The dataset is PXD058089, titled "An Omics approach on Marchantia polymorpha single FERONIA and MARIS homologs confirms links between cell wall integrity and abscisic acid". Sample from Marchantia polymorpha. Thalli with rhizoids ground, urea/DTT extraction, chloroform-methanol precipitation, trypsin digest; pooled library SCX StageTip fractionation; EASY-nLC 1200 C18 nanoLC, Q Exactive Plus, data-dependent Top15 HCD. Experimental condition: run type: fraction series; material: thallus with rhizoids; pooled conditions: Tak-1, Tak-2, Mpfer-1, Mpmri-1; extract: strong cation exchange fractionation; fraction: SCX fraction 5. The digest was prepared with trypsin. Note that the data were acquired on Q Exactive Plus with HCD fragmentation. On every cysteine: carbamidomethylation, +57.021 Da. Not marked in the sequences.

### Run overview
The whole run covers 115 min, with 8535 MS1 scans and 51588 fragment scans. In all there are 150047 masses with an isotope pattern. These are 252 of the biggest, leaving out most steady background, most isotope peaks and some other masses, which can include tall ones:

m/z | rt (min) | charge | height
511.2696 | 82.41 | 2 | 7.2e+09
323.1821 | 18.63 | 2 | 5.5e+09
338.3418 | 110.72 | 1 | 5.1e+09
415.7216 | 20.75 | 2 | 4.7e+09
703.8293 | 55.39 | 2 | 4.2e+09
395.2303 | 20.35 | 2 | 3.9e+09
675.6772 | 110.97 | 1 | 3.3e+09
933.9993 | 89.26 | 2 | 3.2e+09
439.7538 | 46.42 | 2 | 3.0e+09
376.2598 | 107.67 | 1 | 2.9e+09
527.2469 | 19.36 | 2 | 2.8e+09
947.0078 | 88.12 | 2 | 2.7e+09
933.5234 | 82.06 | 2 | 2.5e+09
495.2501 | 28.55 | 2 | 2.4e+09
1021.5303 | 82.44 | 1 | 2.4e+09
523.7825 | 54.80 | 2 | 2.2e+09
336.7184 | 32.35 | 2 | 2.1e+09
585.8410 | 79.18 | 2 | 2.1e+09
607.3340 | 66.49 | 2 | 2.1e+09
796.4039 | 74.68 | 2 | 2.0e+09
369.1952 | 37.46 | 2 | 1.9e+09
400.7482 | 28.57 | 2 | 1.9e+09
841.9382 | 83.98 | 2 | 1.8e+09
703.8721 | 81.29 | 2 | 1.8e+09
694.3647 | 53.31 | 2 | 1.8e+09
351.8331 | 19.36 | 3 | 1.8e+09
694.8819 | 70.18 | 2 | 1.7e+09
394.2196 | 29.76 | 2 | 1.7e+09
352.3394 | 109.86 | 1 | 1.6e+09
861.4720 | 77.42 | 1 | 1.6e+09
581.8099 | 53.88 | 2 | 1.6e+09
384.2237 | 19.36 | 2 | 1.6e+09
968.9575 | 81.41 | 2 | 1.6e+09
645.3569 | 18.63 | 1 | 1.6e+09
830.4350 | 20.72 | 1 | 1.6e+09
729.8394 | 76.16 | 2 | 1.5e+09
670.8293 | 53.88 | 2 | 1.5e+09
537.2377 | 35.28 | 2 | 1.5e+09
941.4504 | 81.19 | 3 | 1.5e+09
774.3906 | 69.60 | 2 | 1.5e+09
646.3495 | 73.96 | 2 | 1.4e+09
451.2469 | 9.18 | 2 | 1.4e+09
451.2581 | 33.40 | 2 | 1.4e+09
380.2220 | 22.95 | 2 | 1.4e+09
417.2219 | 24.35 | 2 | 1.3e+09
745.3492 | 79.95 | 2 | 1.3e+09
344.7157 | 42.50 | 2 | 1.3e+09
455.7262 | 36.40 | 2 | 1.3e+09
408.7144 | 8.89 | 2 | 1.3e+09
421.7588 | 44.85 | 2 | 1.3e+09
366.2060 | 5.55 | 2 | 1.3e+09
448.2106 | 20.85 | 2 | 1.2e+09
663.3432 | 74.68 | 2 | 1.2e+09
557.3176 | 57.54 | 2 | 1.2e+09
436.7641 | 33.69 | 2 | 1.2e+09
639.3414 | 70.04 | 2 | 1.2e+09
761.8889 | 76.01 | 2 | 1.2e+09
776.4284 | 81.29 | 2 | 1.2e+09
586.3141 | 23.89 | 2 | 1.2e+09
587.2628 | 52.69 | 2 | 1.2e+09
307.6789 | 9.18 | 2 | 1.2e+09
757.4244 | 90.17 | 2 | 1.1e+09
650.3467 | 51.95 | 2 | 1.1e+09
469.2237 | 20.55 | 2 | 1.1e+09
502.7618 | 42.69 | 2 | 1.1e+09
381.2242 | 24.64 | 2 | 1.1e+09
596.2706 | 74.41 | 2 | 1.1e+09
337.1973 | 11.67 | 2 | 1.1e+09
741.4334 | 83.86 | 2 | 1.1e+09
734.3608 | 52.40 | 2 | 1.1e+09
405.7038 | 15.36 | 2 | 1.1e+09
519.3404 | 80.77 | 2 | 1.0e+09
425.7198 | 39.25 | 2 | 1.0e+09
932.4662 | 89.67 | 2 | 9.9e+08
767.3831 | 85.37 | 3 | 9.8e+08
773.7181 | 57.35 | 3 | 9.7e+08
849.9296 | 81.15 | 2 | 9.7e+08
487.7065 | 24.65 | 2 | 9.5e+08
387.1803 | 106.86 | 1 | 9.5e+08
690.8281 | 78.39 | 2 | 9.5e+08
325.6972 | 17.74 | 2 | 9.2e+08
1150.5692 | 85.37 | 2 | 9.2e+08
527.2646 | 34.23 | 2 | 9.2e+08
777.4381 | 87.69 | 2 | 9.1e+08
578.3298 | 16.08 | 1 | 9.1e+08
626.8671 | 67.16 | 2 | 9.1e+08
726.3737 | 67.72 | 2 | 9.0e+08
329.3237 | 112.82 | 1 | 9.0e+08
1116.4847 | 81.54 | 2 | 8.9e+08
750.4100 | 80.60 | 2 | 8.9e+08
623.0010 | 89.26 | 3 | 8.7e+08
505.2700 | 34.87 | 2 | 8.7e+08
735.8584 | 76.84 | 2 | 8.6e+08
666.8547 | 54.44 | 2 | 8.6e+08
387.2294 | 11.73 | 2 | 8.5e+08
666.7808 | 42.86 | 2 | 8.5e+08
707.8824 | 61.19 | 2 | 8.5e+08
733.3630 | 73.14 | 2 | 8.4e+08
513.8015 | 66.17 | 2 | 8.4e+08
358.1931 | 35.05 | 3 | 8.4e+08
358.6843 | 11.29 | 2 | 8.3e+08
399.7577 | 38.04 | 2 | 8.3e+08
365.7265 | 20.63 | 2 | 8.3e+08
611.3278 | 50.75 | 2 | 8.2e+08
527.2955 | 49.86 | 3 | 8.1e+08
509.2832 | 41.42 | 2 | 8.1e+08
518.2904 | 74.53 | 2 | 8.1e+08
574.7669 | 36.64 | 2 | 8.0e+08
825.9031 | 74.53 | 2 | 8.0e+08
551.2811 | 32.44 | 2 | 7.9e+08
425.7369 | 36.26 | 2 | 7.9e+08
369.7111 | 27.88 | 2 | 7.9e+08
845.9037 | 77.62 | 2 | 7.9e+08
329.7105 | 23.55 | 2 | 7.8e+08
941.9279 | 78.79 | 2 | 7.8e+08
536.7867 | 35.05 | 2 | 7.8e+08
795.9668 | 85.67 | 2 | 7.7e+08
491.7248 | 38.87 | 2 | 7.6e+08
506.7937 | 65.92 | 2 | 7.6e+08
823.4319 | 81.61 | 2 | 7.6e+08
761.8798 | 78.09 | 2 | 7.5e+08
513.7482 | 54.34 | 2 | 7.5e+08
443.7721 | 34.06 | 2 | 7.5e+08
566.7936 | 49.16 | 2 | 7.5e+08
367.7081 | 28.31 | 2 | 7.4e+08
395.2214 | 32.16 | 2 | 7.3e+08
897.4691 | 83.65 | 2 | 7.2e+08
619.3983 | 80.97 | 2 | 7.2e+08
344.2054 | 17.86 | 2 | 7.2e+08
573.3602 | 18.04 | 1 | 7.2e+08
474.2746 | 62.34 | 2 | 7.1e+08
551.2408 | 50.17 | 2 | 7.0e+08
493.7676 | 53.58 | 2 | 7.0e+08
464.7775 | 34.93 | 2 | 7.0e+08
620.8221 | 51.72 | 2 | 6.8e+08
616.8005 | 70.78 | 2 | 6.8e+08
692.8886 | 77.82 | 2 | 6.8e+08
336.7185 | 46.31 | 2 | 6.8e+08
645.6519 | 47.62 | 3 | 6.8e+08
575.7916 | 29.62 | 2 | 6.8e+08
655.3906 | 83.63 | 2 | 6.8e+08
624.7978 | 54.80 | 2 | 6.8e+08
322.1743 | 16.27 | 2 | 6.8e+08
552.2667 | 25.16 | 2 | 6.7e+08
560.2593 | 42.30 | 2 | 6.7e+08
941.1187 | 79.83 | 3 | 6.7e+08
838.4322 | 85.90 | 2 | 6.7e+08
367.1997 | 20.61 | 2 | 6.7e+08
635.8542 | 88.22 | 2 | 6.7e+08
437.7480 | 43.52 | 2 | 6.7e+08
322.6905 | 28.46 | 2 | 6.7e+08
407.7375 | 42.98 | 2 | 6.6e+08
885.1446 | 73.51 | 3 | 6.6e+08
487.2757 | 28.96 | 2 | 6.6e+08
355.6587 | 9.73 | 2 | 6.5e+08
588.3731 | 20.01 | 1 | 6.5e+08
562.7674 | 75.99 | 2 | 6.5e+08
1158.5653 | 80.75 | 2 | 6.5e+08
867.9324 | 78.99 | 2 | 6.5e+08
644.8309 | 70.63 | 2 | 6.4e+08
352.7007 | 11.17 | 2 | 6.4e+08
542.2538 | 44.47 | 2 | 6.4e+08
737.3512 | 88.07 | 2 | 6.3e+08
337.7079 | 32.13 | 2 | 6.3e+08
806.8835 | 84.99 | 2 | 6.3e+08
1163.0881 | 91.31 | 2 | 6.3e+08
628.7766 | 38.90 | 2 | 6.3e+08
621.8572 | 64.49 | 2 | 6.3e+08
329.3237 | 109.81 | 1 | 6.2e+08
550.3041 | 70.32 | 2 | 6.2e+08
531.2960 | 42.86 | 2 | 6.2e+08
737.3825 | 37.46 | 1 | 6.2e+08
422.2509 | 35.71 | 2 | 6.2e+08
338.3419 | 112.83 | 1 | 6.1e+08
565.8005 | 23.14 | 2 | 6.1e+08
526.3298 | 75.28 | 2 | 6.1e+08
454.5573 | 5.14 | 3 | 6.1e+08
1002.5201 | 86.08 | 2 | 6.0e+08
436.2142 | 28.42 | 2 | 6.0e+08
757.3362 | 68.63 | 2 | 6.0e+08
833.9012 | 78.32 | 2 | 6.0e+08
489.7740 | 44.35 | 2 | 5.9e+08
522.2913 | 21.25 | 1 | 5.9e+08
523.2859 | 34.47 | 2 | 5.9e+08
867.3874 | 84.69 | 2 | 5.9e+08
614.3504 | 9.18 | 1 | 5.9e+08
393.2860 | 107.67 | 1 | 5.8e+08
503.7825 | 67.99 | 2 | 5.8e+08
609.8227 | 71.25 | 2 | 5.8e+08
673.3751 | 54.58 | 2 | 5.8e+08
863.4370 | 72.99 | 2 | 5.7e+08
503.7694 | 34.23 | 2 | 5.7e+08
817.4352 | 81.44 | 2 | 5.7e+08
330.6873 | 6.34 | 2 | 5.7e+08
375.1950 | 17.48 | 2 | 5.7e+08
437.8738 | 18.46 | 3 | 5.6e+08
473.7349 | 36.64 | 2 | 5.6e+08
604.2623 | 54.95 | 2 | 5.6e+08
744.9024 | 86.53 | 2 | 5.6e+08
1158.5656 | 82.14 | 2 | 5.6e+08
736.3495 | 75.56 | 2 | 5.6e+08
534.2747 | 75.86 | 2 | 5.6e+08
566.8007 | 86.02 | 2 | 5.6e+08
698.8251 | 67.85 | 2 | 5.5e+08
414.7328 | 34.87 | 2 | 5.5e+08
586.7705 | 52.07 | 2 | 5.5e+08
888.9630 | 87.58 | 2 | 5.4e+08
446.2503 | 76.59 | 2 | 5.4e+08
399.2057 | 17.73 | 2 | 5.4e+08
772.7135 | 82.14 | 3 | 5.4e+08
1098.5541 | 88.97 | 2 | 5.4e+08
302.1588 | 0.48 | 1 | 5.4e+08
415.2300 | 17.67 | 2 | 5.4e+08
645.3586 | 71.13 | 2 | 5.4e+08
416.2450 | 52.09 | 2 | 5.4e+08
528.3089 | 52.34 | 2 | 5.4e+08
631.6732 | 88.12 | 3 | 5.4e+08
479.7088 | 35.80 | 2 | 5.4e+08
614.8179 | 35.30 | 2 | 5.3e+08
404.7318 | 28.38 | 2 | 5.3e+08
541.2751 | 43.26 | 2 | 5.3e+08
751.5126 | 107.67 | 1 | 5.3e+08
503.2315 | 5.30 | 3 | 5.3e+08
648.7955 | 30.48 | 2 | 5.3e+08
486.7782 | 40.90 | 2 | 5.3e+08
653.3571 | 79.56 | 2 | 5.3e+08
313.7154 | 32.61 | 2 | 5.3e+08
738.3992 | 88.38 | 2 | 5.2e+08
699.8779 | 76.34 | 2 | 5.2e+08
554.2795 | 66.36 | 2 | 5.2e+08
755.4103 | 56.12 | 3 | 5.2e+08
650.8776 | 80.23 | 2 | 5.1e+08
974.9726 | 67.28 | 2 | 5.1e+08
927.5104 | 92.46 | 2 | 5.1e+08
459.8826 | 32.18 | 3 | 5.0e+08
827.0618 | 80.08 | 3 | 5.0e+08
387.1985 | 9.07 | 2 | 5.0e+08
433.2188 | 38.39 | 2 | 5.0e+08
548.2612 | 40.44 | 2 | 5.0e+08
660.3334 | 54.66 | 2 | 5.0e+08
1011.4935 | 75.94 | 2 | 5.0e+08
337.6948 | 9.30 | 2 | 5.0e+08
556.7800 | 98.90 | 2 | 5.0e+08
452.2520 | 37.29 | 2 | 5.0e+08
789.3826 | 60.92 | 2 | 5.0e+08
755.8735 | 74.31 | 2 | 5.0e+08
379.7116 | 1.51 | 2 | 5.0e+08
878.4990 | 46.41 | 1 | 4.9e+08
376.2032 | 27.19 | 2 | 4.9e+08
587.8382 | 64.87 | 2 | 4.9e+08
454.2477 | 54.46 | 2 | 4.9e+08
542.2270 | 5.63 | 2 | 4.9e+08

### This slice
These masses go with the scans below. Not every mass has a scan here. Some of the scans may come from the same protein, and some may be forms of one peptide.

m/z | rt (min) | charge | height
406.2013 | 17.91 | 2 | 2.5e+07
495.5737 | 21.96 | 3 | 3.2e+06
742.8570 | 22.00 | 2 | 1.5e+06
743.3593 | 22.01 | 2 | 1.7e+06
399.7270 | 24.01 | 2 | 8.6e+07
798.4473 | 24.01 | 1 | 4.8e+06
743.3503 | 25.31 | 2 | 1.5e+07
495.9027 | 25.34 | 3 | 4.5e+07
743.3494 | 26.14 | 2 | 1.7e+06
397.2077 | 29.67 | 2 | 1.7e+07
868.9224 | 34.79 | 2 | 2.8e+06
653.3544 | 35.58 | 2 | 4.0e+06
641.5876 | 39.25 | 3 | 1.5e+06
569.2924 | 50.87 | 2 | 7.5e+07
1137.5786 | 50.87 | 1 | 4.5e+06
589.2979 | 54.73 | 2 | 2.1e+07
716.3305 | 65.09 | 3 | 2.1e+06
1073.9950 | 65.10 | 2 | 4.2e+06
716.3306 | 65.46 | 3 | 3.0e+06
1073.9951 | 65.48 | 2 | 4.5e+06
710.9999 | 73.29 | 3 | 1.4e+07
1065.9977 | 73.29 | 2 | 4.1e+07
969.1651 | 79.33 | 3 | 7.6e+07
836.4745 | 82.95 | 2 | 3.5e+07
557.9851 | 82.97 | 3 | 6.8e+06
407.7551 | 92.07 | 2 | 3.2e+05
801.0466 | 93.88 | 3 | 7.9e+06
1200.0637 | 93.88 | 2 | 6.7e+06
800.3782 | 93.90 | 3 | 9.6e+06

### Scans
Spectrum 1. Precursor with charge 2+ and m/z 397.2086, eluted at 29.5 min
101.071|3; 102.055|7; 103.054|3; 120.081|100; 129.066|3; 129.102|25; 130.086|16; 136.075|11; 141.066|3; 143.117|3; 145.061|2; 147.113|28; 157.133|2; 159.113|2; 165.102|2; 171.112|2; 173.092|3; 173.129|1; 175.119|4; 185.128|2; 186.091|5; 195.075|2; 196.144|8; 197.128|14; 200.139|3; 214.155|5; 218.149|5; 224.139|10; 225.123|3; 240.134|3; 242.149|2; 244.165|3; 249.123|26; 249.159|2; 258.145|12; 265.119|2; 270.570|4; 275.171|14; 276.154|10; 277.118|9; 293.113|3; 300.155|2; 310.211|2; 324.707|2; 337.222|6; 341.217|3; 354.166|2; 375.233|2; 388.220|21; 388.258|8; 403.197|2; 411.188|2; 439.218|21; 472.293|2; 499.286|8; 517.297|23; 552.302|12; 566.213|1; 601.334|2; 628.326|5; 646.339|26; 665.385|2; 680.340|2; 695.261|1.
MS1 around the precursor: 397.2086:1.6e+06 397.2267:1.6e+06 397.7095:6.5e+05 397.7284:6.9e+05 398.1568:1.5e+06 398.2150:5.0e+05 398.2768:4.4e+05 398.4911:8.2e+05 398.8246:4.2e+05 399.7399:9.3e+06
Fragment matches: 120.081: imm(F); 147.113: y1; 646.339: y6; 249.123: a2; 129.102: y1-H2O; 517.297: y5; 130.086: y1-NH3; 275.171: y3; 258.145: y3-NH3; 277.118: b2; 388.258: y4; 499.286: y5-H2O; 102.055: imm(E); 628.326: y6-H2O; 218.149: y2; 143.117: int LG-CO; 129.066: int GA; 101.071: int GA-CO; 200.139: y2-H2O; 300.155: int ELG; 171.112: int LG; 242.149: int LGA
Ranking:
  FEELGAK (98%)

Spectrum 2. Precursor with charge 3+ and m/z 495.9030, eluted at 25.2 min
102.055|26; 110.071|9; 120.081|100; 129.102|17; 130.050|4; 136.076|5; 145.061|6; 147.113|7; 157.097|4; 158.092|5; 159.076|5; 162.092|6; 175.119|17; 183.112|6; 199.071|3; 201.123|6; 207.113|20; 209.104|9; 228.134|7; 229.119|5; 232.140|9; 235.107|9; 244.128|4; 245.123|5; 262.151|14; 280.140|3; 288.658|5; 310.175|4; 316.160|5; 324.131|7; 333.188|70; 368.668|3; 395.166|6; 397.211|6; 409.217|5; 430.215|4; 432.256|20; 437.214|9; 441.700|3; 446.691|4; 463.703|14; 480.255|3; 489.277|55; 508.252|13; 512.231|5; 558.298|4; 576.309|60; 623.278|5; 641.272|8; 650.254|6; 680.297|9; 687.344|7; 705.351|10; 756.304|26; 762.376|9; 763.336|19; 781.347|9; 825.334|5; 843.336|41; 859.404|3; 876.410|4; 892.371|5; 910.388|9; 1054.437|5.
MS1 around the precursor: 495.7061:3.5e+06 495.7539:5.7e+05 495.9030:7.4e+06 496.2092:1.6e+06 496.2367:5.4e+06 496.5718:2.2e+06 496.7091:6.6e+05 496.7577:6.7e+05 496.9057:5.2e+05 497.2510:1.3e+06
Fragment matches: 333.188: y3; 576.309: y6; 489.277: y5; 102.055: imm(E); 432.256: y4; 763.336: b8-H2O; 175.119: y1; 129.102: int GV-CO; 262.151: y2; 508.252: b5; 705.351: y7; 781.347: b8; 437.214: b4; 110.071: imm(H); 680.297: b7; 910.388: b9; 209.104: int AH; 228.134: int GVA; 687.344: y7-H2O; 324.131: int DAH; 395.166: int DAHA; 201.123: a2; 145.061: int SG; 623.278: b6; 892.371: b9-H2O; 229.119: b2; 316.160: y3-NH3; 288.658: y6^2+; 409.217: a4; 159.076: int GT; 1054.437: b11; 158.092: y1-NH3; 245.123: y2-NH3; 244.128: int SGV; 157.097: int GV; 446.691: b9-H2O^2+; 558.298: y6-H2O; 480.255: a5; 280.140: int AHA
Ranking:
  LDAHAN[+0.9840]GTESGVASR (99%)

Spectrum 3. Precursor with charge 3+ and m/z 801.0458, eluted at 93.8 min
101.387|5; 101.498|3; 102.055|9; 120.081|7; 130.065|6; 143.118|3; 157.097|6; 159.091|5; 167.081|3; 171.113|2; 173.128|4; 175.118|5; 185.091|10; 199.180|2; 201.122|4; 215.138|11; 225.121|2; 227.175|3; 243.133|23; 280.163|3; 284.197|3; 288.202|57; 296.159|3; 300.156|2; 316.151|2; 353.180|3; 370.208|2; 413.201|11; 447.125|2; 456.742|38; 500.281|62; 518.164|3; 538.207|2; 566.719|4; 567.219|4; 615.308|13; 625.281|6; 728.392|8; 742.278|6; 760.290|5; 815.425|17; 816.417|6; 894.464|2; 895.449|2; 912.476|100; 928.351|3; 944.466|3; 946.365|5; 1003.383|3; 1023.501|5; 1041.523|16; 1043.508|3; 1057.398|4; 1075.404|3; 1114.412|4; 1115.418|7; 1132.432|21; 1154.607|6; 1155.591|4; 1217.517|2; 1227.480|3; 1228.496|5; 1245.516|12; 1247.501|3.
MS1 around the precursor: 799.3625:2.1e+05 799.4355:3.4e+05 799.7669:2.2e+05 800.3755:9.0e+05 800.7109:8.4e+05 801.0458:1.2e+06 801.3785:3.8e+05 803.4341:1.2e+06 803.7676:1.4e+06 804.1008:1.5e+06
Fragment matches: 912.476: y8; 500.281: y4; 288.202: y2; 456.742: y8^2+; 243.133: b2; 1132.432: b10; 815.425: y7; 1041.523: y9; 615.308: y5; 1245.516: b11; 215.138: a2; 413.201: int PSLD; 185.091: int PS; 102.055: a1; 728.392: y6; 1115.418: b10-H2O iso1; 1154.607: y10; 625.281: int PSLDPD; 157.097: int PS-CO; 742.278: b7-H2O; 175.118: y1; 159.091: imm(W); 946.365: b8; 760.290: b7; 1023.501: y9-H2O; 1228.496: b11-NH3; 1114.412: b10-H2O; 173.128: int SL-CO; 1057.398: b9-H2O; 201.122: int SL; 1075.404: b9; 167.081: int PS-H2O; 928.351: b8-H2O; 143.118: int GL-CO; 296.159: b3-H2O; 353.180: b4-H2O; 227.175: int LL; 284.197: int GLL; 894.464: y8-H2O; 1217.517: a11; 895.449: y8-NH3; 316.151: int SLD; 300.156: int EGL; 171.113: int GL; 199.180: int LL-CO; 447.125: int GCND; 225.121: b2-H2O
Ranking:
  ELAGCNDWEGLLEPSLDPDLR at M+2 (99%)

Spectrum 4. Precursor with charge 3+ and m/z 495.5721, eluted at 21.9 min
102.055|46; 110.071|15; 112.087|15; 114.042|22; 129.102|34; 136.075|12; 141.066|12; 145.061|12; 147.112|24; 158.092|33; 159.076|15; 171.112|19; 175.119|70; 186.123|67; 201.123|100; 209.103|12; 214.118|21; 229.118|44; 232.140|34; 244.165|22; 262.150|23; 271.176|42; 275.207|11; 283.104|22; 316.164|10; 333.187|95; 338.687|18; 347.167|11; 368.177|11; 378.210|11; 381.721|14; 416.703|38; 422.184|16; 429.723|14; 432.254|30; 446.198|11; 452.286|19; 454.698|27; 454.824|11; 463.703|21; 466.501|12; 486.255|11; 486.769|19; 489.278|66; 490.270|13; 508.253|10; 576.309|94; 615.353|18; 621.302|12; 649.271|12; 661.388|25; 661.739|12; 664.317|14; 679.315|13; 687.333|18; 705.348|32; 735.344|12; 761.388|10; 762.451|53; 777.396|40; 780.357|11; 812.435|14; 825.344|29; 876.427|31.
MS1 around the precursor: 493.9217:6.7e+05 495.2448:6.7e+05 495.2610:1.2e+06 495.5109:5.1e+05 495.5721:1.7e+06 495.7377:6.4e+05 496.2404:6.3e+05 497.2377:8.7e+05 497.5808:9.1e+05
Relative to scan 2, the neutral mass is about 0.99 Da lighter. Shared peaks include that scan's b5, y1, y2, y3, y4, y5, y6 and y7. Shifted by that mass: scan 2's b7 to 679.315, b8 to 780.357.
Fragment matches: 201.123: a2; 333.187: y3; 576.309: y6; 175.119: y1; 489.278: y5; 102.055: imm(E); 229.118: b2; 158.092: y1-NH3; 705.348: y7; 432.254: y4; 262.150: y2; 171.112: int VA; 687.333: y7-H2O; 110.071: imm(H); 112.087: imm(R-NH3); 159.076: int GT; 679.315: b7; 209.103: int AH; 145.061: int SG; 141.066: int GT-H2O; 446.198: b9-H2O^2+; 780.357: b8; 316.164: y3-NH3; 508.253: b5
Ranking:
  LDAHANGTESGVASR (90%)

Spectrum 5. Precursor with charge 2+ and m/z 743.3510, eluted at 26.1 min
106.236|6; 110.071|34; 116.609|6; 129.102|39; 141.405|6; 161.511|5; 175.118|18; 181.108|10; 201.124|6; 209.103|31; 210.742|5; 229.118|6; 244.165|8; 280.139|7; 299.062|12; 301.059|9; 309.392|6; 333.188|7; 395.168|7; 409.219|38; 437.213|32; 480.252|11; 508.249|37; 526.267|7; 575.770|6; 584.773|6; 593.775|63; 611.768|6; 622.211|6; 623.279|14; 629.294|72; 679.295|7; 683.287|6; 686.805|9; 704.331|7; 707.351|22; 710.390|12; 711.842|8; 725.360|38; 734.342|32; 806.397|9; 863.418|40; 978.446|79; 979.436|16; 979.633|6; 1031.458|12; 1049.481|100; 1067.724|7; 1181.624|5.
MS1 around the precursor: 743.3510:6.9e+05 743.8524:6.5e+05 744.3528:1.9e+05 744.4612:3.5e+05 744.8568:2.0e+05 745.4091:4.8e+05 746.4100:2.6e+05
The same neutral mass as scan 2, in a different charge state. The peaks in common include that scan's b2, b4, b5, b6, y1 and y3.
Fragment matches: 1049.481: y11; 978.446: y10; 629.294: y13^2+; 593.775: y12^2+; 863.418: y9; 409.219: a4; 508.249: b5; 110.071: imm(H); 734.342: precursor-H2O^2+; 437.213: b4; 209.103: int AH; 175.118: y1; 623.279: b6; 480.252: a5; 181.108: int AH-CO; 686.805: y14^2+; 806.397: y8; 280.139: int AHA; 333.188: y3; 395.168: int DAHA; 229.118: b2; 584.773: y12-H2O^2+; 201.124: a2
Ranking:
  LDAHAN[+0.9840]GTESGVASR (99%)

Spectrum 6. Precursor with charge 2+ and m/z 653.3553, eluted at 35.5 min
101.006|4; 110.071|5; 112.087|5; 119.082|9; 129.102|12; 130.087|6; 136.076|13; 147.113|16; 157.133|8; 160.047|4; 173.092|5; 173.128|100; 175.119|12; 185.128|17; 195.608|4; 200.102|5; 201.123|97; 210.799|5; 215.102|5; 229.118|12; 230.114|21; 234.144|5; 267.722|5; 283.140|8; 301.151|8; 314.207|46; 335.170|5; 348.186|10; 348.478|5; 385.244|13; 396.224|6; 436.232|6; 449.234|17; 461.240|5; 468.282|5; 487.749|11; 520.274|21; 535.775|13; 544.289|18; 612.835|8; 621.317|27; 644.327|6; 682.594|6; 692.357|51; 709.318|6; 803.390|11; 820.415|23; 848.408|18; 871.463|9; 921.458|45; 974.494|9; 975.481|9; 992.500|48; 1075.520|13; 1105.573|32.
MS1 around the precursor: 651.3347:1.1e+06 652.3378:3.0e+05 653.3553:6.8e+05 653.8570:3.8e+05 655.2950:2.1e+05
Fragment matches: 173.128: a2; 201.123: b2; 692.357: y7; 992.500: y10; 314.207: b3; 921.458: y9; 1105.573: y11; 621.317: y6; 820.415: y8; 520.274: y5; 230.114: int TQ; 544.289: y11-H2O^2+; 449.234: y4; 185.128: int LA; 147.113: y1; 385.244: b4; 129.102: y1-H2O; 803.390: y8-NH3; 487.749: y10-H2O^2+; 348.186: y3; 975.481: y10-NH3; 974.494: y10-H2O; 283.140: int ATQ-H2O; 301.151: int ATQ; 157.133: int LA-CO; 130.087: y1-NH3; 468.282: b5-H2O; 234.144: y2; 200.102: int QA; 173.092: int AT
Ranking:
  SILATQATATNSK (99%)

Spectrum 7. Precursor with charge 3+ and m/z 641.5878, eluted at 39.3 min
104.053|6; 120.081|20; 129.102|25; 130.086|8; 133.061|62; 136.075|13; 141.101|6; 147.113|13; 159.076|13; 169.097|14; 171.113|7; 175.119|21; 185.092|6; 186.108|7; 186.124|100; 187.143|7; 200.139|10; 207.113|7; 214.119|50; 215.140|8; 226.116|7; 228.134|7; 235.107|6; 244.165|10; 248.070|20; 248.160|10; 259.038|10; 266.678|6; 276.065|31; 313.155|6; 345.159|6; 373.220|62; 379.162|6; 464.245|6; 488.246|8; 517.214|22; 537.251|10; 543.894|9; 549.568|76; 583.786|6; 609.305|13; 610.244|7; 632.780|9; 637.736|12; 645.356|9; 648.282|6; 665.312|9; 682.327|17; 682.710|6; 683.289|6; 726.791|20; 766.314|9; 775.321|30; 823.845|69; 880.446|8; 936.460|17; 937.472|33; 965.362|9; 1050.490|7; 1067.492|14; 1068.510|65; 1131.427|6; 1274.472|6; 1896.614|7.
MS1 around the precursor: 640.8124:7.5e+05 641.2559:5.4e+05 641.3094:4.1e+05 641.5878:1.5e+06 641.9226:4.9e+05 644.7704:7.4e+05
Fragment matches: 549.568: y15^3+; 823.845: y15^2+; 373.220: y3; 276.065: b2; 775.321: y14^2+; 517.214: y14^3+; 175.119: y1; 248.070: a2; 120.081: imm(F); 726.791: y13^2+; 682.327: y6; 766.314: y14-H2O^2+; 488.246: y4; 313.155: y5^2+
Ranking:
  DCPPSFSCSSDGHDPTR at M+1 (99%)

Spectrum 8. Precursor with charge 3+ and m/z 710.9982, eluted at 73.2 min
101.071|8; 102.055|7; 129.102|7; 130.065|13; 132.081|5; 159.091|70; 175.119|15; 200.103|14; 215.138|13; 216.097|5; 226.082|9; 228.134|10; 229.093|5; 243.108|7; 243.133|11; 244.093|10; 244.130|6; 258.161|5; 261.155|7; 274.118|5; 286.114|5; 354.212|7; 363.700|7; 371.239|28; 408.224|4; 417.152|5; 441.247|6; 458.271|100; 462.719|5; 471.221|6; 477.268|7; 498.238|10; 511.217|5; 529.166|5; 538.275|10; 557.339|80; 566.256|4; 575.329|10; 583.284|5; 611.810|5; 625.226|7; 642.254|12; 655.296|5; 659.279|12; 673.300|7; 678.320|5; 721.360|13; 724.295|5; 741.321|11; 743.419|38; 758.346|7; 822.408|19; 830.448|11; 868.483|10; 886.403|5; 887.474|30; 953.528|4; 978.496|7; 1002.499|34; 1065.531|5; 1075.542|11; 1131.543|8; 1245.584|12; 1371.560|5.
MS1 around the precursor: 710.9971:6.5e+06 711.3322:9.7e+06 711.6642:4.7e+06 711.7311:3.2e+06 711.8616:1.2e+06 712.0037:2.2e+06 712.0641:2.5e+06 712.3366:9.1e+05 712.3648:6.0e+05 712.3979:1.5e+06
Fragment matches: 458.271: y4; 557.339: y5; 159.091: imm(W); 743.419: y6; 1002.499: y9; 887.474: y8; 371.239: y3; 175.119: y1; 215.138: a2; 1245.584: y11; 659.279: b6; 642.254: b6-NH3; 741.321: b7-NH3; 243.133: b2; 830.448: y7; 244.093: int EN; 228.134: int VQ; 226.082: int EN-H2O; 101.071: imm(Q); 1131.543: y10; 673.300: y18^3+; 363.700: y6-NH3^2+; 102.055: imm(E); 243.108: int QN; 758.346: b7; 354.212: y3-NH3; 471.221: b4; 441.247: y4-NH3; 511.217: b5-NH3; 286.114: int NNG; 274.118: int SW; 678.320: y12-H2O^2+; 417.152: int NNGM; 886.403: b8; 229.093: int NN; 216.097: int EN-CO
Ranking:
  LENNGMVQNEDGSWVSPVR (99%)

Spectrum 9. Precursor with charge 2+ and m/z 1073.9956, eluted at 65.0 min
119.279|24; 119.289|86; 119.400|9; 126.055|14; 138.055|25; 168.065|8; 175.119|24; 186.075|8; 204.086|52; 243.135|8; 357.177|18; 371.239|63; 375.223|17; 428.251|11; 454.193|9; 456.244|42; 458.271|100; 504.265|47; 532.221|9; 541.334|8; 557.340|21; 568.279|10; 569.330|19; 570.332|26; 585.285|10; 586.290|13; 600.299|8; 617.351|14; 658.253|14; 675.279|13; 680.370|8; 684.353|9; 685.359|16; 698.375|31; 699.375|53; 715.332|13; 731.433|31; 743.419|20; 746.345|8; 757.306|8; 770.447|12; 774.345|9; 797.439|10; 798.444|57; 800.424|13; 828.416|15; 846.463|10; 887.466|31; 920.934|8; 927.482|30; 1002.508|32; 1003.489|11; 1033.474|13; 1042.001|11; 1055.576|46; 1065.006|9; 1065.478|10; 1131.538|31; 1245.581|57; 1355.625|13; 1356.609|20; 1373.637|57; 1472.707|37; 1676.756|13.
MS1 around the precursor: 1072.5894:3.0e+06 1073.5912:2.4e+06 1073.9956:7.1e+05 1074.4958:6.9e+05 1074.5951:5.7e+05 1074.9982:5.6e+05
Against scan 8, the neutral mass is about 16.00 Da heavier. Recurring here: scan 8's y3, y4, y5, y6, y8, y9, y10 and y11. Moved by the same mass: that scan's b6 to 675.279, b7 to 774.345.
Fragment matches: 458.271: y4; 371.239: y3; 1373.637: y12; 1245.581: y11; 1472.707: y13; 1002.508: y9; 887.466: y8; 1131.538: y10; 175.119: y1; 557.340: y5; 743.419: y6; 1356.609: y12-NH3; 357.177: b3; 658.253: b6-NH3; 1676.756: y15; 1355.625: y12-H2O; 675.279: b6; 1042.001: precursor-CH4SO^2+; 1065.478: precursor-NH3^2+; 774.345: b7; 454.193: b4-NH3; 1065.006: precursor-H2O^2+; 757.306: b7-NH3; 243.135: b2; 746.345: a7
Ranking:
  LENNGM[+15.9949]VQNEDGSWVSPVR (99%)

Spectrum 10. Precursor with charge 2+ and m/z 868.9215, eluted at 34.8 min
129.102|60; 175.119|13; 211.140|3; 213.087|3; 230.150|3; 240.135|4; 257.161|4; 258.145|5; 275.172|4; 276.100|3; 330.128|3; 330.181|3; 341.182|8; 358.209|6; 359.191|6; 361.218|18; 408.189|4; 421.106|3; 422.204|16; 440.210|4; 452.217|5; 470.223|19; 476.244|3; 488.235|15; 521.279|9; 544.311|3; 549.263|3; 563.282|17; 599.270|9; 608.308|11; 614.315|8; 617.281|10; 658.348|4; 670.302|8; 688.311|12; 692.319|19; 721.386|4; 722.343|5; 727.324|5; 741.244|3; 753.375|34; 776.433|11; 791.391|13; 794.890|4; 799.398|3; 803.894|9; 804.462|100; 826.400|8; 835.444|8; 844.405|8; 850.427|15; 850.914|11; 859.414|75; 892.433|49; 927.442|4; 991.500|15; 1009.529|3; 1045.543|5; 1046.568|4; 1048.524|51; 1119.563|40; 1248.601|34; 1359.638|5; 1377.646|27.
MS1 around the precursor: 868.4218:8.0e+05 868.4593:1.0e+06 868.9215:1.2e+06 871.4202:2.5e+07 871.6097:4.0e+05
Fragment matches: 859.414: precursor-H2O^2+; 1048.524: y10; 892.433: y8; 1119.563: y11; 1248.601: y12; 753.375: y14^2+; 1377.646: y13; 470.223: b4-H2O; 692.319: y6; 361.218: y3; 563.282: y5; 488.235: b4; 991.500: y9; 791.391: y7; 175.119: y1; 688.311: b6; 617.281: b5; 803.894: y15^2+; 599.270: b5-H2O; 341.182: b3-H2O; 826.400: b8-H2O; 670.302: b6-H2O; 844.405: b8; 359.191: b3; 1359.638: y13-H2O; 258.145: int KE; 727.324: b7-H2O; 240.135: int KE-H2O; 794.890: y15-H2O^2+; 257.161: y2-NH3; 927.442: b9-H2O; 230.150: int TK; 330.128: int EEA; 213.087: b2-H2O; 476.244: y4
Ranking:
  ETKEEAGVTVESDSVR at M+1 (99%)

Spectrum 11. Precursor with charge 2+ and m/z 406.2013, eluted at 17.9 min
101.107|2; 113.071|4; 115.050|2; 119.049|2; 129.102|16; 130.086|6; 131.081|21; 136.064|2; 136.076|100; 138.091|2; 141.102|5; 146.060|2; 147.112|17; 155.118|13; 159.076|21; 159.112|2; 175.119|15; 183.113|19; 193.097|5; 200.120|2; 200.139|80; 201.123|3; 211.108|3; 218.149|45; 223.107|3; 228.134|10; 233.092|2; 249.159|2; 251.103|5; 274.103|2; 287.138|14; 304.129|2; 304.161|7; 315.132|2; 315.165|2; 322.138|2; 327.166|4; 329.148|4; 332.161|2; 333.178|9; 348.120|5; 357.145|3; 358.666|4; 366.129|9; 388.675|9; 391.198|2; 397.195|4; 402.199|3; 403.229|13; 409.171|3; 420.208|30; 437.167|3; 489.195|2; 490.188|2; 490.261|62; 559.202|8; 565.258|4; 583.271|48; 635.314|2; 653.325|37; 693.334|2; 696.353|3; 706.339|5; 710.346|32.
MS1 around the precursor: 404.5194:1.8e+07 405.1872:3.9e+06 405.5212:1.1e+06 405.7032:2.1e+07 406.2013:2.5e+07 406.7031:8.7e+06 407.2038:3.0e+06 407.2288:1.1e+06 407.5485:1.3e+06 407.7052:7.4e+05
Fragment matches: 136.076: imm(Y); 490.261: y4; 653.325: y5; 710.346: y6; 131.081: a2; 159.076: b2; 175.119: y1; 287.138: y2-NH3; 403.229: y3; 304.161: y2; 251.103: int YS; 327.166: y5^2+; 397.195: precursor-H2O^2+; 409.171: b4; 223.107: int YS-CO; 233.092: int YS-H2O; 304.129: b3-H2O; 322.138: b3; 635.314: y5-H2O
Ranking:
  TGYSVER (99%)

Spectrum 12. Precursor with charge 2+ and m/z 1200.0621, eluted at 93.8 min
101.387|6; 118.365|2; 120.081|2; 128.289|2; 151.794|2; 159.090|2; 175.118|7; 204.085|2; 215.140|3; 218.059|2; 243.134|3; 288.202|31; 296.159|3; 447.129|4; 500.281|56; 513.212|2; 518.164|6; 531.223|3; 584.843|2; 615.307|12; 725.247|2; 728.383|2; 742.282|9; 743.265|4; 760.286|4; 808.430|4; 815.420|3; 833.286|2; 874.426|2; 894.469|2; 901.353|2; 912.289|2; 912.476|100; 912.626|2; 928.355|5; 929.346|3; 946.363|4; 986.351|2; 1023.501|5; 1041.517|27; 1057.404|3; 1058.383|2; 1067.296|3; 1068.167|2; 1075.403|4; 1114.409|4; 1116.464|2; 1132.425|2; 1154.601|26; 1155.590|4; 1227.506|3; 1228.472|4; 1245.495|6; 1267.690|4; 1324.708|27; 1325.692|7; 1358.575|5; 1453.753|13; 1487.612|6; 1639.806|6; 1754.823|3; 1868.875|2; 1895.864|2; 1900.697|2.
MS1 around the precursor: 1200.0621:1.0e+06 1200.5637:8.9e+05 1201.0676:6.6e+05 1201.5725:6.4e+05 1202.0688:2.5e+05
Fragment matches: 912.476: y8; 500.281: y4; 288.202: y2; 1324.708: y12; 1041.517: y9; 1154.601: y10; 1453.753: y13; 615.307: y5; 742.282: b7-H2O; 175.118: y1; 1639.806: y14; 928.355: b8-H2O; 1023.501: y9-H2O; 447.129: int GCND; 1075.403: b9; 946.363: b8; 1267.690: y11; 1114.409: b10-H2O; 743.265: b7-NH3; 760.286: b7; 1228.472: b11-NH3; 815.420: y7; 215.140: a2; 1227.506: b11-H2O; 243.134: b2; 296.159: b3-H2O; 1057.404: b9-H2O; 531.223: b5; 929.346: b8-NH3; 1058.383: b9-NH3; 1132.425: b10; 1868.875: y16; 894.469: y8-H2O; 728.383: y6; 513.212: b5-H2O; 218.059: int GC; 159.090: imm(W)
Ranking:
  ELAGCNDWEGLLEPSLDPDLR (99%)

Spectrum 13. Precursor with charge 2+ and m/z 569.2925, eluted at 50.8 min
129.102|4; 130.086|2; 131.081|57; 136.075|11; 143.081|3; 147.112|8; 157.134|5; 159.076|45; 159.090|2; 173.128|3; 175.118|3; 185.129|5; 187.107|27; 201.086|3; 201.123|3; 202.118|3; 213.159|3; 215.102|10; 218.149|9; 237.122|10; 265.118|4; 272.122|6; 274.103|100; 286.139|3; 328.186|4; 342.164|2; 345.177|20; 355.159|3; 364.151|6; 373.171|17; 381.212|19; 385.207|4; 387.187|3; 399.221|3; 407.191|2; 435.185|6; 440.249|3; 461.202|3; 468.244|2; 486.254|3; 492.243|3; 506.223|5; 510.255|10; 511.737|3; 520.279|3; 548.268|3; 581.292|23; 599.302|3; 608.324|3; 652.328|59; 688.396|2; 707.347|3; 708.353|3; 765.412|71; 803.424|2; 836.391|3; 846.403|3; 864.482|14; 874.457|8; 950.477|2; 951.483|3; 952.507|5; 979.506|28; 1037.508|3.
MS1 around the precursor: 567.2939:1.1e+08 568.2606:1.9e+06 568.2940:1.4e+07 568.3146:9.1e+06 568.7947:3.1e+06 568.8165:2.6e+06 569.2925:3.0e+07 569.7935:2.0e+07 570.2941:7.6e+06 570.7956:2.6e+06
Fragment matches: 274.103: b3; 765.412: y7; 652.328: y6; 131.081: a2; 159.076: b2; 979.506: y9; 187.107: int DV-CO; 581.292: y5; 345.177: a4; 381.212: y3; 373.171: b4; 864.482: y8; 136.075: imm(Y); 215.102: int DV; 510.255: y4; 218.149: y2; 147.112: y1; 435.185: int AAEY; 364.151: int AEY; 272.122: int AAE; 157.134: int LA-CO; 185.129: int LA; 129.102: y1-H2O; 328.186: int DVL; 385.207: int LAAE; 355.159: b4-H2O; 492.243: y4-H2O; 286.139: int ADV; 201.123: y2-NH3; 213.159: int VL; 143.081: int AA; 201.086: int AE; 399.221: int ADVL; 486.254: b5; 468.244: b5-H2O; 130.086: y1-NH3
Ranking:
  SADVLAAEYAK (99%)

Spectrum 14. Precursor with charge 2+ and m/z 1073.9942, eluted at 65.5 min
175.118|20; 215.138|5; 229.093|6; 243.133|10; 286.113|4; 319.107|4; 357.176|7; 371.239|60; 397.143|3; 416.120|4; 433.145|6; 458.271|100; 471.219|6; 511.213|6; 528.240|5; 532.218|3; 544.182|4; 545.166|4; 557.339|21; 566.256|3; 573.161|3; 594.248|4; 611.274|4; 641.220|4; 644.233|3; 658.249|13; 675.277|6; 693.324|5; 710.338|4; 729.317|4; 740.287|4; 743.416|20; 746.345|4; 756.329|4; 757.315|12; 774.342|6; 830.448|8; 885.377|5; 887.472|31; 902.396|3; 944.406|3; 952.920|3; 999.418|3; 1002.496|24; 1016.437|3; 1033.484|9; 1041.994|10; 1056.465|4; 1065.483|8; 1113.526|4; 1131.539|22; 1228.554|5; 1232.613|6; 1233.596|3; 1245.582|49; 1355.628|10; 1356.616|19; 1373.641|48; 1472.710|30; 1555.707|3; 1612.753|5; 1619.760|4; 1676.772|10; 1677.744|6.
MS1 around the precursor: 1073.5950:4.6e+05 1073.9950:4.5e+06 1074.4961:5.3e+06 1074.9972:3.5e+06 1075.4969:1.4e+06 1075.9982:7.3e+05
The same precursor as scan 9. Shared peaks include that scan's y6, y8, y9, y10, y11, y12, y13 and y15.
Fragment matches: 458.271: y4; 371.239: y3; 1245.582: y11; 1373.641: y12; 887.472: y8; 1472.710: y13; 1002.496: y9; 1131.539: y10; 557.339: y5; 743.416: y6; 175.118: y1; 1356.616: y12-NH3; 658.249: b6-NH3; 757.315: b7-NH3; 243.133: b2; 1676.772: y15; 1041.994: precursor-CH4SO^2+; 1355.628: y12-H2O; 1065.483: precursor-NH3^2+; 830.448: y7; 357.176: b3; 675.277: b6; 229.093: int NN; 511.213: b5-NH3; 774.342: b7; 471.219: b4; 433.145: int NNGM[+15.9949]; 215.138: a2; 885.377: b8-NH3; 528.240: b5; 1228.554: y11-NH3; 319.107: int NGM[+15.9949]; 746.345: a7; 1113.526: y10-H2O; 756.329: b7-H2O; 611.274: b6-CH4SO; 286.113: int NNG; 952.920: y17^2+; 999.418: b9-NH3; 902.396: b8; 1016.437: b9; 944.406: y17-NH3^2+
Ranking:
  LENNGM[+15.9949]VQNEDGSWVSPVR (99%)

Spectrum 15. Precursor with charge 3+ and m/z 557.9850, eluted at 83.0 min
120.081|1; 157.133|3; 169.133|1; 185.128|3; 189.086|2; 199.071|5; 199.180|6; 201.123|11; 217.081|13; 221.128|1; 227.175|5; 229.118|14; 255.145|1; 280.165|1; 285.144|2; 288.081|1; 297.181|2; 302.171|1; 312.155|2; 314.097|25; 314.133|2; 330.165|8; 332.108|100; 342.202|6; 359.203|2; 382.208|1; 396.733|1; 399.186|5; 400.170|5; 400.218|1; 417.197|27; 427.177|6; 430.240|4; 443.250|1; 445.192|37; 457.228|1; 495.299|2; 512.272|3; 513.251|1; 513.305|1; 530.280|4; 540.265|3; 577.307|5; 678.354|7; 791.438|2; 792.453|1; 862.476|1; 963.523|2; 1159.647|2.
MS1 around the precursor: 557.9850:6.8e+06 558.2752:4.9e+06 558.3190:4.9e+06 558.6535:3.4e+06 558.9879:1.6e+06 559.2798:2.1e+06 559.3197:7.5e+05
Fragment matches: 678.354: y6; 577.307: y5; 430.240: y4; 157.133: a2; 185.128: b2; 791.438: y7; 963.523: y9; 359.203: y3; 1159.647: y11; 120.081: imm(F); 513.305: b6; 792.453: b9-H2O; 255.145: y2-NH3; 862.476: y8
Ranking:
  IAGATVPVTAITFASPR (90%)

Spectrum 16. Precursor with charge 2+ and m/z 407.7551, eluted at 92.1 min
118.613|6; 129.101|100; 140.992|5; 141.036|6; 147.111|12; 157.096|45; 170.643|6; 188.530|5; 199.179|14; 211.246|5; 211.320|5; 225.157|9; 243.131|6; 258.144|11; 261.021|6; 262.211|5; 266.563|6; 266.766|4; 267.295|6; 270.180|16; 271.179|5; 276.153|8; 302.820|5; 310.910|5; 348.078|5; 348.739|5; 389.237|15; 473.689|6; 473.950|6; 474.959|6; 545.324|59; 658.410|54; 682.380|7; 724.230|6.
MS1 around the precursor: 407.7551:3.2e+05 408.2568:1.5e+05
Fragment matches: none made
Ranking: unknown

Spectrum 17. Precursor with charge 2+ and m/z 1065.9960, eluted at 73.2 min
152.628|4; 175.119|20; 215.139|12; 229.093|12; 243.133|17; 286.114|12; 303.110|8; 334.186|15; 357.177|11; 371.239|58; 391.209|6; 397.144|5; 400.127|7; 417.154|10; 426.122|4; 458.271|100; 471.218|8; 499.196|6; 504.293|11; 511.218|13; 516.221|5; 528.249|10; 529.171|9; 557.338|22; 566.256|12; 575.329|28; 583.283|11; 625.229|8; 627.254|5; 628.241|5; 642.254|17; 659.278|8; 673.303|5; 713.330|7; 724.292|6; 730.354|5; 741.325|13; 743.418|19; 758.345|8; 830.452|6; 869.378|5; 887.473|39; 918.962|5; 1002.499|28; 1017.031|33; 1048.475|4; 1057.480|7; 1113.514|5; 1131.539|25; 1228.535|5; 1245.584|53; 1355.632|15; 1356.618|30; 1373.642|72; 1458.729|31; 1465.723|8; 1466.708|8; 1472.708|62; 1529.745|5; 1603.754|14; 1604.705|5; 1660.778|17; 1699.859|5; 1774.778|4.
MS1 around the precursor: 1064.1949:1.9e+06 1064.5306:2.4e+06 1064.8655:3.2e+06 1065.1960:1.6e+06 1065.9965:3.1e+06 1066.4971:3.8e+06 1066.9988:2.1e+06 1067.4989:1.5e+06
The same neutral mass as scan 8, at another charge and at about the same time. Recurring here: that scan's y4, y5, y6, y7, y8, y9, y10 and y11.
Fragment matches: 458.271: y4; 1373.642: y12; 1472.708: y13; 371.239: y3; 1245.584: y11; 887.473: y8; 1356.618: y12-NH3; 1002.499: y9; 1131.539: y10; 557.338: y5; 175.119: y1; 743.418: y6; 243.133: b2; 1660.778: y15; 642.254: b6-NH3; 1355.632: y12-H2O; 1603.754: y14; 741.325: b7-NH3; 511.218: b5-NH3; 286.114: int NNG; 215.139: a2; 229.093: int NN; 357.177: b3; 417.154: int NNGM; 471.218: b4; 303.110: int NGM; 659.278: b6; 758.345: b7; 1057.480: precursor-NH3^2+; 830.452: y7; 730.354: a7; 869.378: b8-NH3
Ranking:
  LENNGMVQNEDGSWVSPVR (99%)

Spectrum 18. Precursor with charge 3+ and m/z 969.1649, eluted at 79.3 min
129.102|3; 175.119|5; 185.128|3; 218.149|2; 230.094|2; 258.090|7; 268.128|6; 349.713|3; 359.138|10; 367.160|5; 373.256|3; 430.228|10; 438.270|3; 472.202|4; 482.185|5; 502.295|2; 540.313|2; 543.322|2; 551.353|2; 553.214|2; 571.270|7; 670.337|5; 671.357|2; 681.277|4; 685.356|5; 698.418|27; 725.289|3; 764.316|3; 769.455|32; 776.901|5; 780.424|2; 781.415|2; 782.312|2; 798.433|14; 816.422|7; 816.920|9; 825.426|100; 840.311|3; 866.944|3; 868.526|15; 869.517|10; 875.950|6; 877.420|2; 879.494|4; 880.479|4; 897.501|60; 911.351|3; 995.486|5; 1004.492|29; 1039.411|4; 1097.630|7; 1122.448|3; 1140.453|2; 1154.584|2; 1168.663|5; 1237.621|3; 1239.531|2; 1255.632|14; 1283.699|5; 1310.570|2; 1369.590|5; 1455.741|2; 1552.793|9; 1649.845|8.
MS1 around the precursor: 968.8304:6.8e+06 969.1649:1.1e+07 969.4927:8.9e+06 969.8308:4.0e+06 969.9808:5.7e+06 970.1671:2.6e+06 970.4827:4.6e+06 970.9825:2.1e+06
Fragment matches: 825.426: y16^2+; 897.501: b8; 769.455: y7; 1004.492: y19^2+; 698.418: y6; 868.526: y8; 1255.632: b11; 798.433: b7; 359.138: int PCT; 816.920: y16-NH3^2+; 1552.793: y15; 1649.845: y16; 1097.630: y10; 258.090: int PC; 816.422: y16-H2O^2+; 875.950: y17^2+; 776.901: y15^2+; 1168.663: y11; 367.160: int PPGD; 482.185: int PPGDD; 995.486: y19-H2O^2+; 175.119: y1; 685.356: b6; 1283.699: y12; 880.479: b8-NH3; 472.202: int DQDL; 879.494: b8-H2O; 373.256: y3; 1237.621: b11-H2O; 866.944: y17-H2O^2+; 349.713: y6^2+; 540.313: y10-H2O^2+; 502.295: y4; 1154.584: b10; 1455.741: y14; 230.094: int PC-CO; 780.424: b7-H2O
Ranking:
  VKVDQDLVPCTPPGDDAQTVAPVEVVR at M+1 (99%)

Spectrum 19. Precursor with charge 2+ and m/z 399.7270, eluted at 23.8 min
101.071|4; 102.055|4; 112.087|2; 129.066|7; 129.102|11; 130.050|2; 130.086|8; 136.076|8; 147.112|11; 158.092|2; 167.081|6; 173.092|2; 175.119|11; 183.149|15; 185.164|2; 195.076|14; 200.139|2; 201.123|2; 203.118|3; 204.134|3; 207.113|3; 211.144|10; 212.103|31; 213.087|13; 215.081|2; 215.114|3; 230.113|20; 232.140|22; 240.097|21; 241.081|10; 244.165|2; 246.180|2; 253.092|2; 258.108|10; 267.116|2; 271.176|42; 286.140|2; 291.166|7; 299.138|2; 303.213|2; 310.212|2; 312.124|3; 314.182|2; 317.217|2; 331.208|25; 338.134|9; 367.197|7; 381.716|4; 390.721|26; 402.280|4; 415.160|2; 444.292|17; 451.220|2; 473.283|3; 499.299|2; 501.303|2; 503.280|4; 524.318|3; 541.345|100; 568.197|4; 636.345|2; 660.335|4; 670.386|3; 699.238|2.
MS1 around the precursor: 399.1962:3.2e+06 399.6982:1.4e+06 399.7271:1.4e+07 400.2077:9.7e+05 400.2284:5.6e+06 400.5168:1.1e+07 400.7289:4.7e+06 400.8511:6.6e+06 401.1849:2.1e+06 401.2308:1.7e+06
Fragment matches: 541.345: y5; 271.176: y5^2+; 390.721: precursor-H2O^2+; 331.208: y3; 232.140: y2; 240.097: b2-H2O; 230.113: a2; 444.292: y4; 183.149: int PL-CO; 175.119: y1; 211.144: int PL; 258.108: b2; 241.081: b2-NH3; 338.134: b3-NH3; 101.071: a1; 102.055: imm(E); 215.114: y2-NH3; 524.318: y5-NH3; 670.386: y6; 314.182: y3-NH3; 112.087: imm(R-NH3); 310.212: int PLV; 158.092: y1-NH3; 451.220: b4-NH3
Ranking:
  QEPLVGR (99%)

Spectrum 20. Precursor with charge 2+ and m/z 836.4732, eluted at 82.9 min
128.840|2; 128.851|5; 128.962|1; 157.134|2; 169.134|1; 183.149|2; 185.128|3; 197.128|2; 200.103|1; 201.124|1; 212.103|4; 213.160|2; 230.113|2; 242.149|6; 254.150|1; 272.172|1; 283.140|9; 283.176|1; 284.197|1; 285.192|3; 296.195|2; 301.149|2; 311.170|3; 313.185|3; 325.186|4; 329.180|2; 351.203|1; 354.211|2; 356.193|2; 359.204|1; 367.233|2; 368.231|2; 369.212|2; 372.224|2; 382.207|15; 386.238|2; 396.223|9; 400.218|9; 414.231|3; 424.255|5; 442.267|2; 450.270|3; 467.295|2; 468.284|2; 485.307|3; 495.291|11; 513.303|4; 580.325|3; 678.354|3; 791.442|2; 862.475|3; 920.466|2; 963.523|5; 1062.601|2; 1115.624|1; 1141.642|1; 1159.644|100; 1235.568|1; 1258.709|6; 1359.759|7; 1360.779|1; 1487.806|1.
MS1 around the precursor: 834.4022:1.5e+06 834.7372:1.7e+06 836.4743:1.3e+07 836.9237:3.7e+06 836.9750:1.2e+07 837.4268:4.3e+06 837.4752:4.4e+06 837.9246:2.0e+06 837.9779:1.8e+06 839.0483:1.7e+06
The same neutral mass as scan 15, in a different charge state and at about the same time. The peaks in common include that scan's b2, b6, y3, y6, y7, y8, y9 and y11.
Fragment matches: 1159.644: y11; 495.291: b6-H2O; 396.223: b5-H2O; 1359.759: y13; 242.149: b3; 1258.709: y12; 963.523: y9; 212.103: int GAT-H2O; 513.303: b6; 285.192: a4; 313.185: b4; 414.231: b5; 580.325: y11^2+; 862.475: y8; 678.354: y6; 185.128: b2; 485.307: a6; 369.212: int ATVP; 301.149: int AGAT; 230.113: int GAT; 329.180: int GATV; 1062.601: y10; 296.195: int VPV; 386.238: a5; 791.442: y7; 157.134: a2; 197.128: int VP; 1487.806: y15; 201.124: int TV; 359.204: y3; 200.103: int AGA; 272.172: y2; 169.134: int VP-CO; 1141.642: y11-H2O
Ranking:
  IAGATVPVTAITFASPR (99%)

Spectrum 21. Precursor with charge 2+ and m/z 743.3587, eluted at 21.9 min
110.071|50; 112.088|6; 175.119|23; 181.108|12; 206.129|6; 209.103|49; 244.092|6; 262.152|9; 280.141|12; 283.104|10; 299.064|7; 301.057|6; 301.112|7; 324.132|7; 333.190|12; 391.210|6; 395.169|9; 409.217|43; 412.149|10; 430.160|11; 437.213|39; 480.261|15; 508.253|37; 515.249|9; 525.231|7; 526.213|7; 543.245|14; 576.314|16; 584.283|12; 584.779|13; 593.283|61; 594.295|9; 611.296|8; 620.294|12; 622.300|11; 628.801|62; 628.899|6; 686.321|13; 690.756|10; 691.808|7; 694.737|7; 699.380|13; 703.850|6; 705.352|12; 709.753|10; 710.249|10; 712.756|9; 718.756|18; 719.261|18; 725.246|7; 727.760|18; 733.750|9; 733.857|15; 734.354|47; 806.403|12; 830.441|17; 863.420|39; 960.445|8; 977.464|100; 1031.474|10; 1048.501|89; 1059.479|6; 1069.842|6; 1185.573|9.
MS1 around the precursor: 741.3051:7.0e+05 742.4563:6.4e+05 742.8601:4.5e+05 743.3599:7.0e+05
Fragment matches: 977.464: y10; 1048.501: y11; 628.801: y13^2+; 593.283: y12^2+; 110.071: imm(H); 209.103: int AH; 734.354: precursor-NH3^2+; 409.217: a4; 863.420: y9; 437.213: b4; 508.253: b5; 175.119: y1; 576.314: y6; 733.857: precursor-H2O^2+; 480.261: a5; 584.779: y12-NH3^2+; 686.321: y14^2+; 620.294: y13-NH3^2+; 705.352: y7; 806.403: y8; 584.283: y12-H2O^2+; 181.108: int AH-CO; 333.190: y3; 280.141: int AHA; 622.300: b6; 1031.474: y11-NH3; 594.295: a6; 395.169: int DAHA; 262.152: y2; 1185.573: y12; 960.445: y10-NH3; 324.132: int DAH; 112.088: imm(R-NH3)
Ranking:
  LDAHANGTESGVASR at M+1 (99%)

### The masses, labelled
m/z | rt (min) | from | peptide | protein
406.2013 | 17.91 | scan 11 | TGYSVER | Phospholipase A1 (A0A176W5H7)
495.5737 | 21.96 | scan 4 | LDAHANGTESGVASR | Phospholipase A1 (A0A176W5H7)
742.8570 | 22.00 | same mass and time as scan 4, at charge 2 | LDAHANGTESGVASR | Phospholipase A1 (A0A176W5H7)
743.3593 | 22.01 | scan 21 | LDAHANGTESGVASR at M+1 | Phospholipase A1 (A0A176W5H7)
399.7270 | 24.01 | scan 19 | QEPLVGR | Phospholipase A1 (A0A176W5H7)
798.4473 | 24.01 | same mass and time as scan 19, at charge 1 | QEPLVGR | Phospholipase A1 (A0A176W5H7)
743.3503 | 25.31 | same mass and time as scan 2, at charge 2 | LDAHAN[+0.9840]GTESGVASR | Phospholipase A1 (A0A176W5H7)
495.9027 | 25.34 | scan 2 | LDAHAN[+0.9840]GTESGVASR | Phospholipase A1 (A0A176W5H7)
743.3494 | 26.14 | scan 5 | LDAHAN[+0.9840]GTESGVASR | Phospholipase A1 (A0A176W5H7)
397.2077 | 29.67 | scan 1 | FEELGAK | Phospholipase A1 (A0A176W5H7)
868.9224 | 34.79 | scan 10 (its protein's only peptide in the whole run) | ETKEEAGVTVESDSVR at M+1 | NAD(+) diphosphatase (A0A176VQ82) (rests on one peptide)
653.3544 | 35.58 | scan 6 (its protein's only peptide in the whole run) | SILATQATATNSK | NAD(+) diphosphatase (A0A176VQ82) (rests on one peptide)
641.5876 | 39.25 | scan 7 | DCPPSFSCSSDGHDPTR at M+1 | Phospholipase A1 (A0A176W5H7)
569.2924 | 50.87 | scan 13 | SADVLAAEYAK | Phospholipase A1 (A0A176W5H7)
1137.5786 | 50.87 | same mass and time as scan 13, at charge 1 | SADVLAAEYAK | Phospholipase A1 (A0A176W5H7)
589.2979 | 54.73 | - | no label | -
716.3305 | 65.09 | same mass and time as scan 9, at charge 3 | LENNGM[+15.9949]VQNEDGSWVSPVR | Phospholipase A1 (A0A176W5H7)
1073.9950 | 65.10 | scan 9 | LENNGM[+15.9949]VQNEDGSWVSPVR | Phospholipase A1 (A0A176W5H7)
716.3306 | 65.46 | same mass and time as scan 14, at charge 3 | LENNGM[+15.9949]VQNEDGSWVSPVR | Phospholipase A1 (A0A176W5H7)
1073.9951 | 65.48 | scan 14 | LENNGM[+15.9949]VQNEDGSWVSPVR | Phospholipase A1 (A0A176W5H7)
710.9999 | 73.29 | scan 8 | LENNGMVQNEDGSWVSPVR | Phospholipase A1 (A0A176W5H7)
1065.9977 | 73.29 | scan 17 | LENNGMVQNEDGSWVSPVR | Phospholipase A1 (A0A176W5H7)
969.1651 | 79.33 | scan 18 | VKVDQDLVPCTPPGDDAQTVAPVEVVR at M+1 | Phospholipase A1 (A0A176W5H7)
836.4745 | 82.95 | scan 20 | IAGATVPVTAITFASPR | Phospholipase A1 (A0A176W5H7)
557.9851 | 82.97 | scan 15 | IAGATVPVTAITFASPR | Phospholipase A1 (A0A176W5H7)
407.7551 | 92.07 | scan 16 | no label | -
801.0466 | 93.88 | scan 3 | ELAGCNDWEGLLEPSLDPDLR at M+2 | Phospholipase A1 (A0A176W5H7)
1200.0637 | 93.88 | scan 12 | ELAGCNDWEGLLEPSLDPDLR | Phospholipase A1 (A0A176W5H7)
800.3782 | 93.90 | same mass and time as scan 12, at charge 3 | ELAGCNDWEGLLEPSLDPDLR | Phospholipase A1 (A0A176W5H7)

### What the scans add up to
- Scans 1, 2, 3, 4, 5, 7, 8, 9, 11, 12, 13, 14, 15, 17, 18, 19, 20 and 21: 10 peptides of Phospholipase A1 (AXG93_223s1230, A0A176W5H7). These scans cover residues 97-113, 149-163, 166-186, 231-237, 301-307, 390-406, 416-422, 426-452, 564-574 and 583-601 of its 612 residues.
- Scans 6 and 10: 2 peptides of NAD(+) diphosphatase (AXG93_4537s1070, A0A176VQ82). These scans cover residues 138-150 and 329-344 of its 577 residues.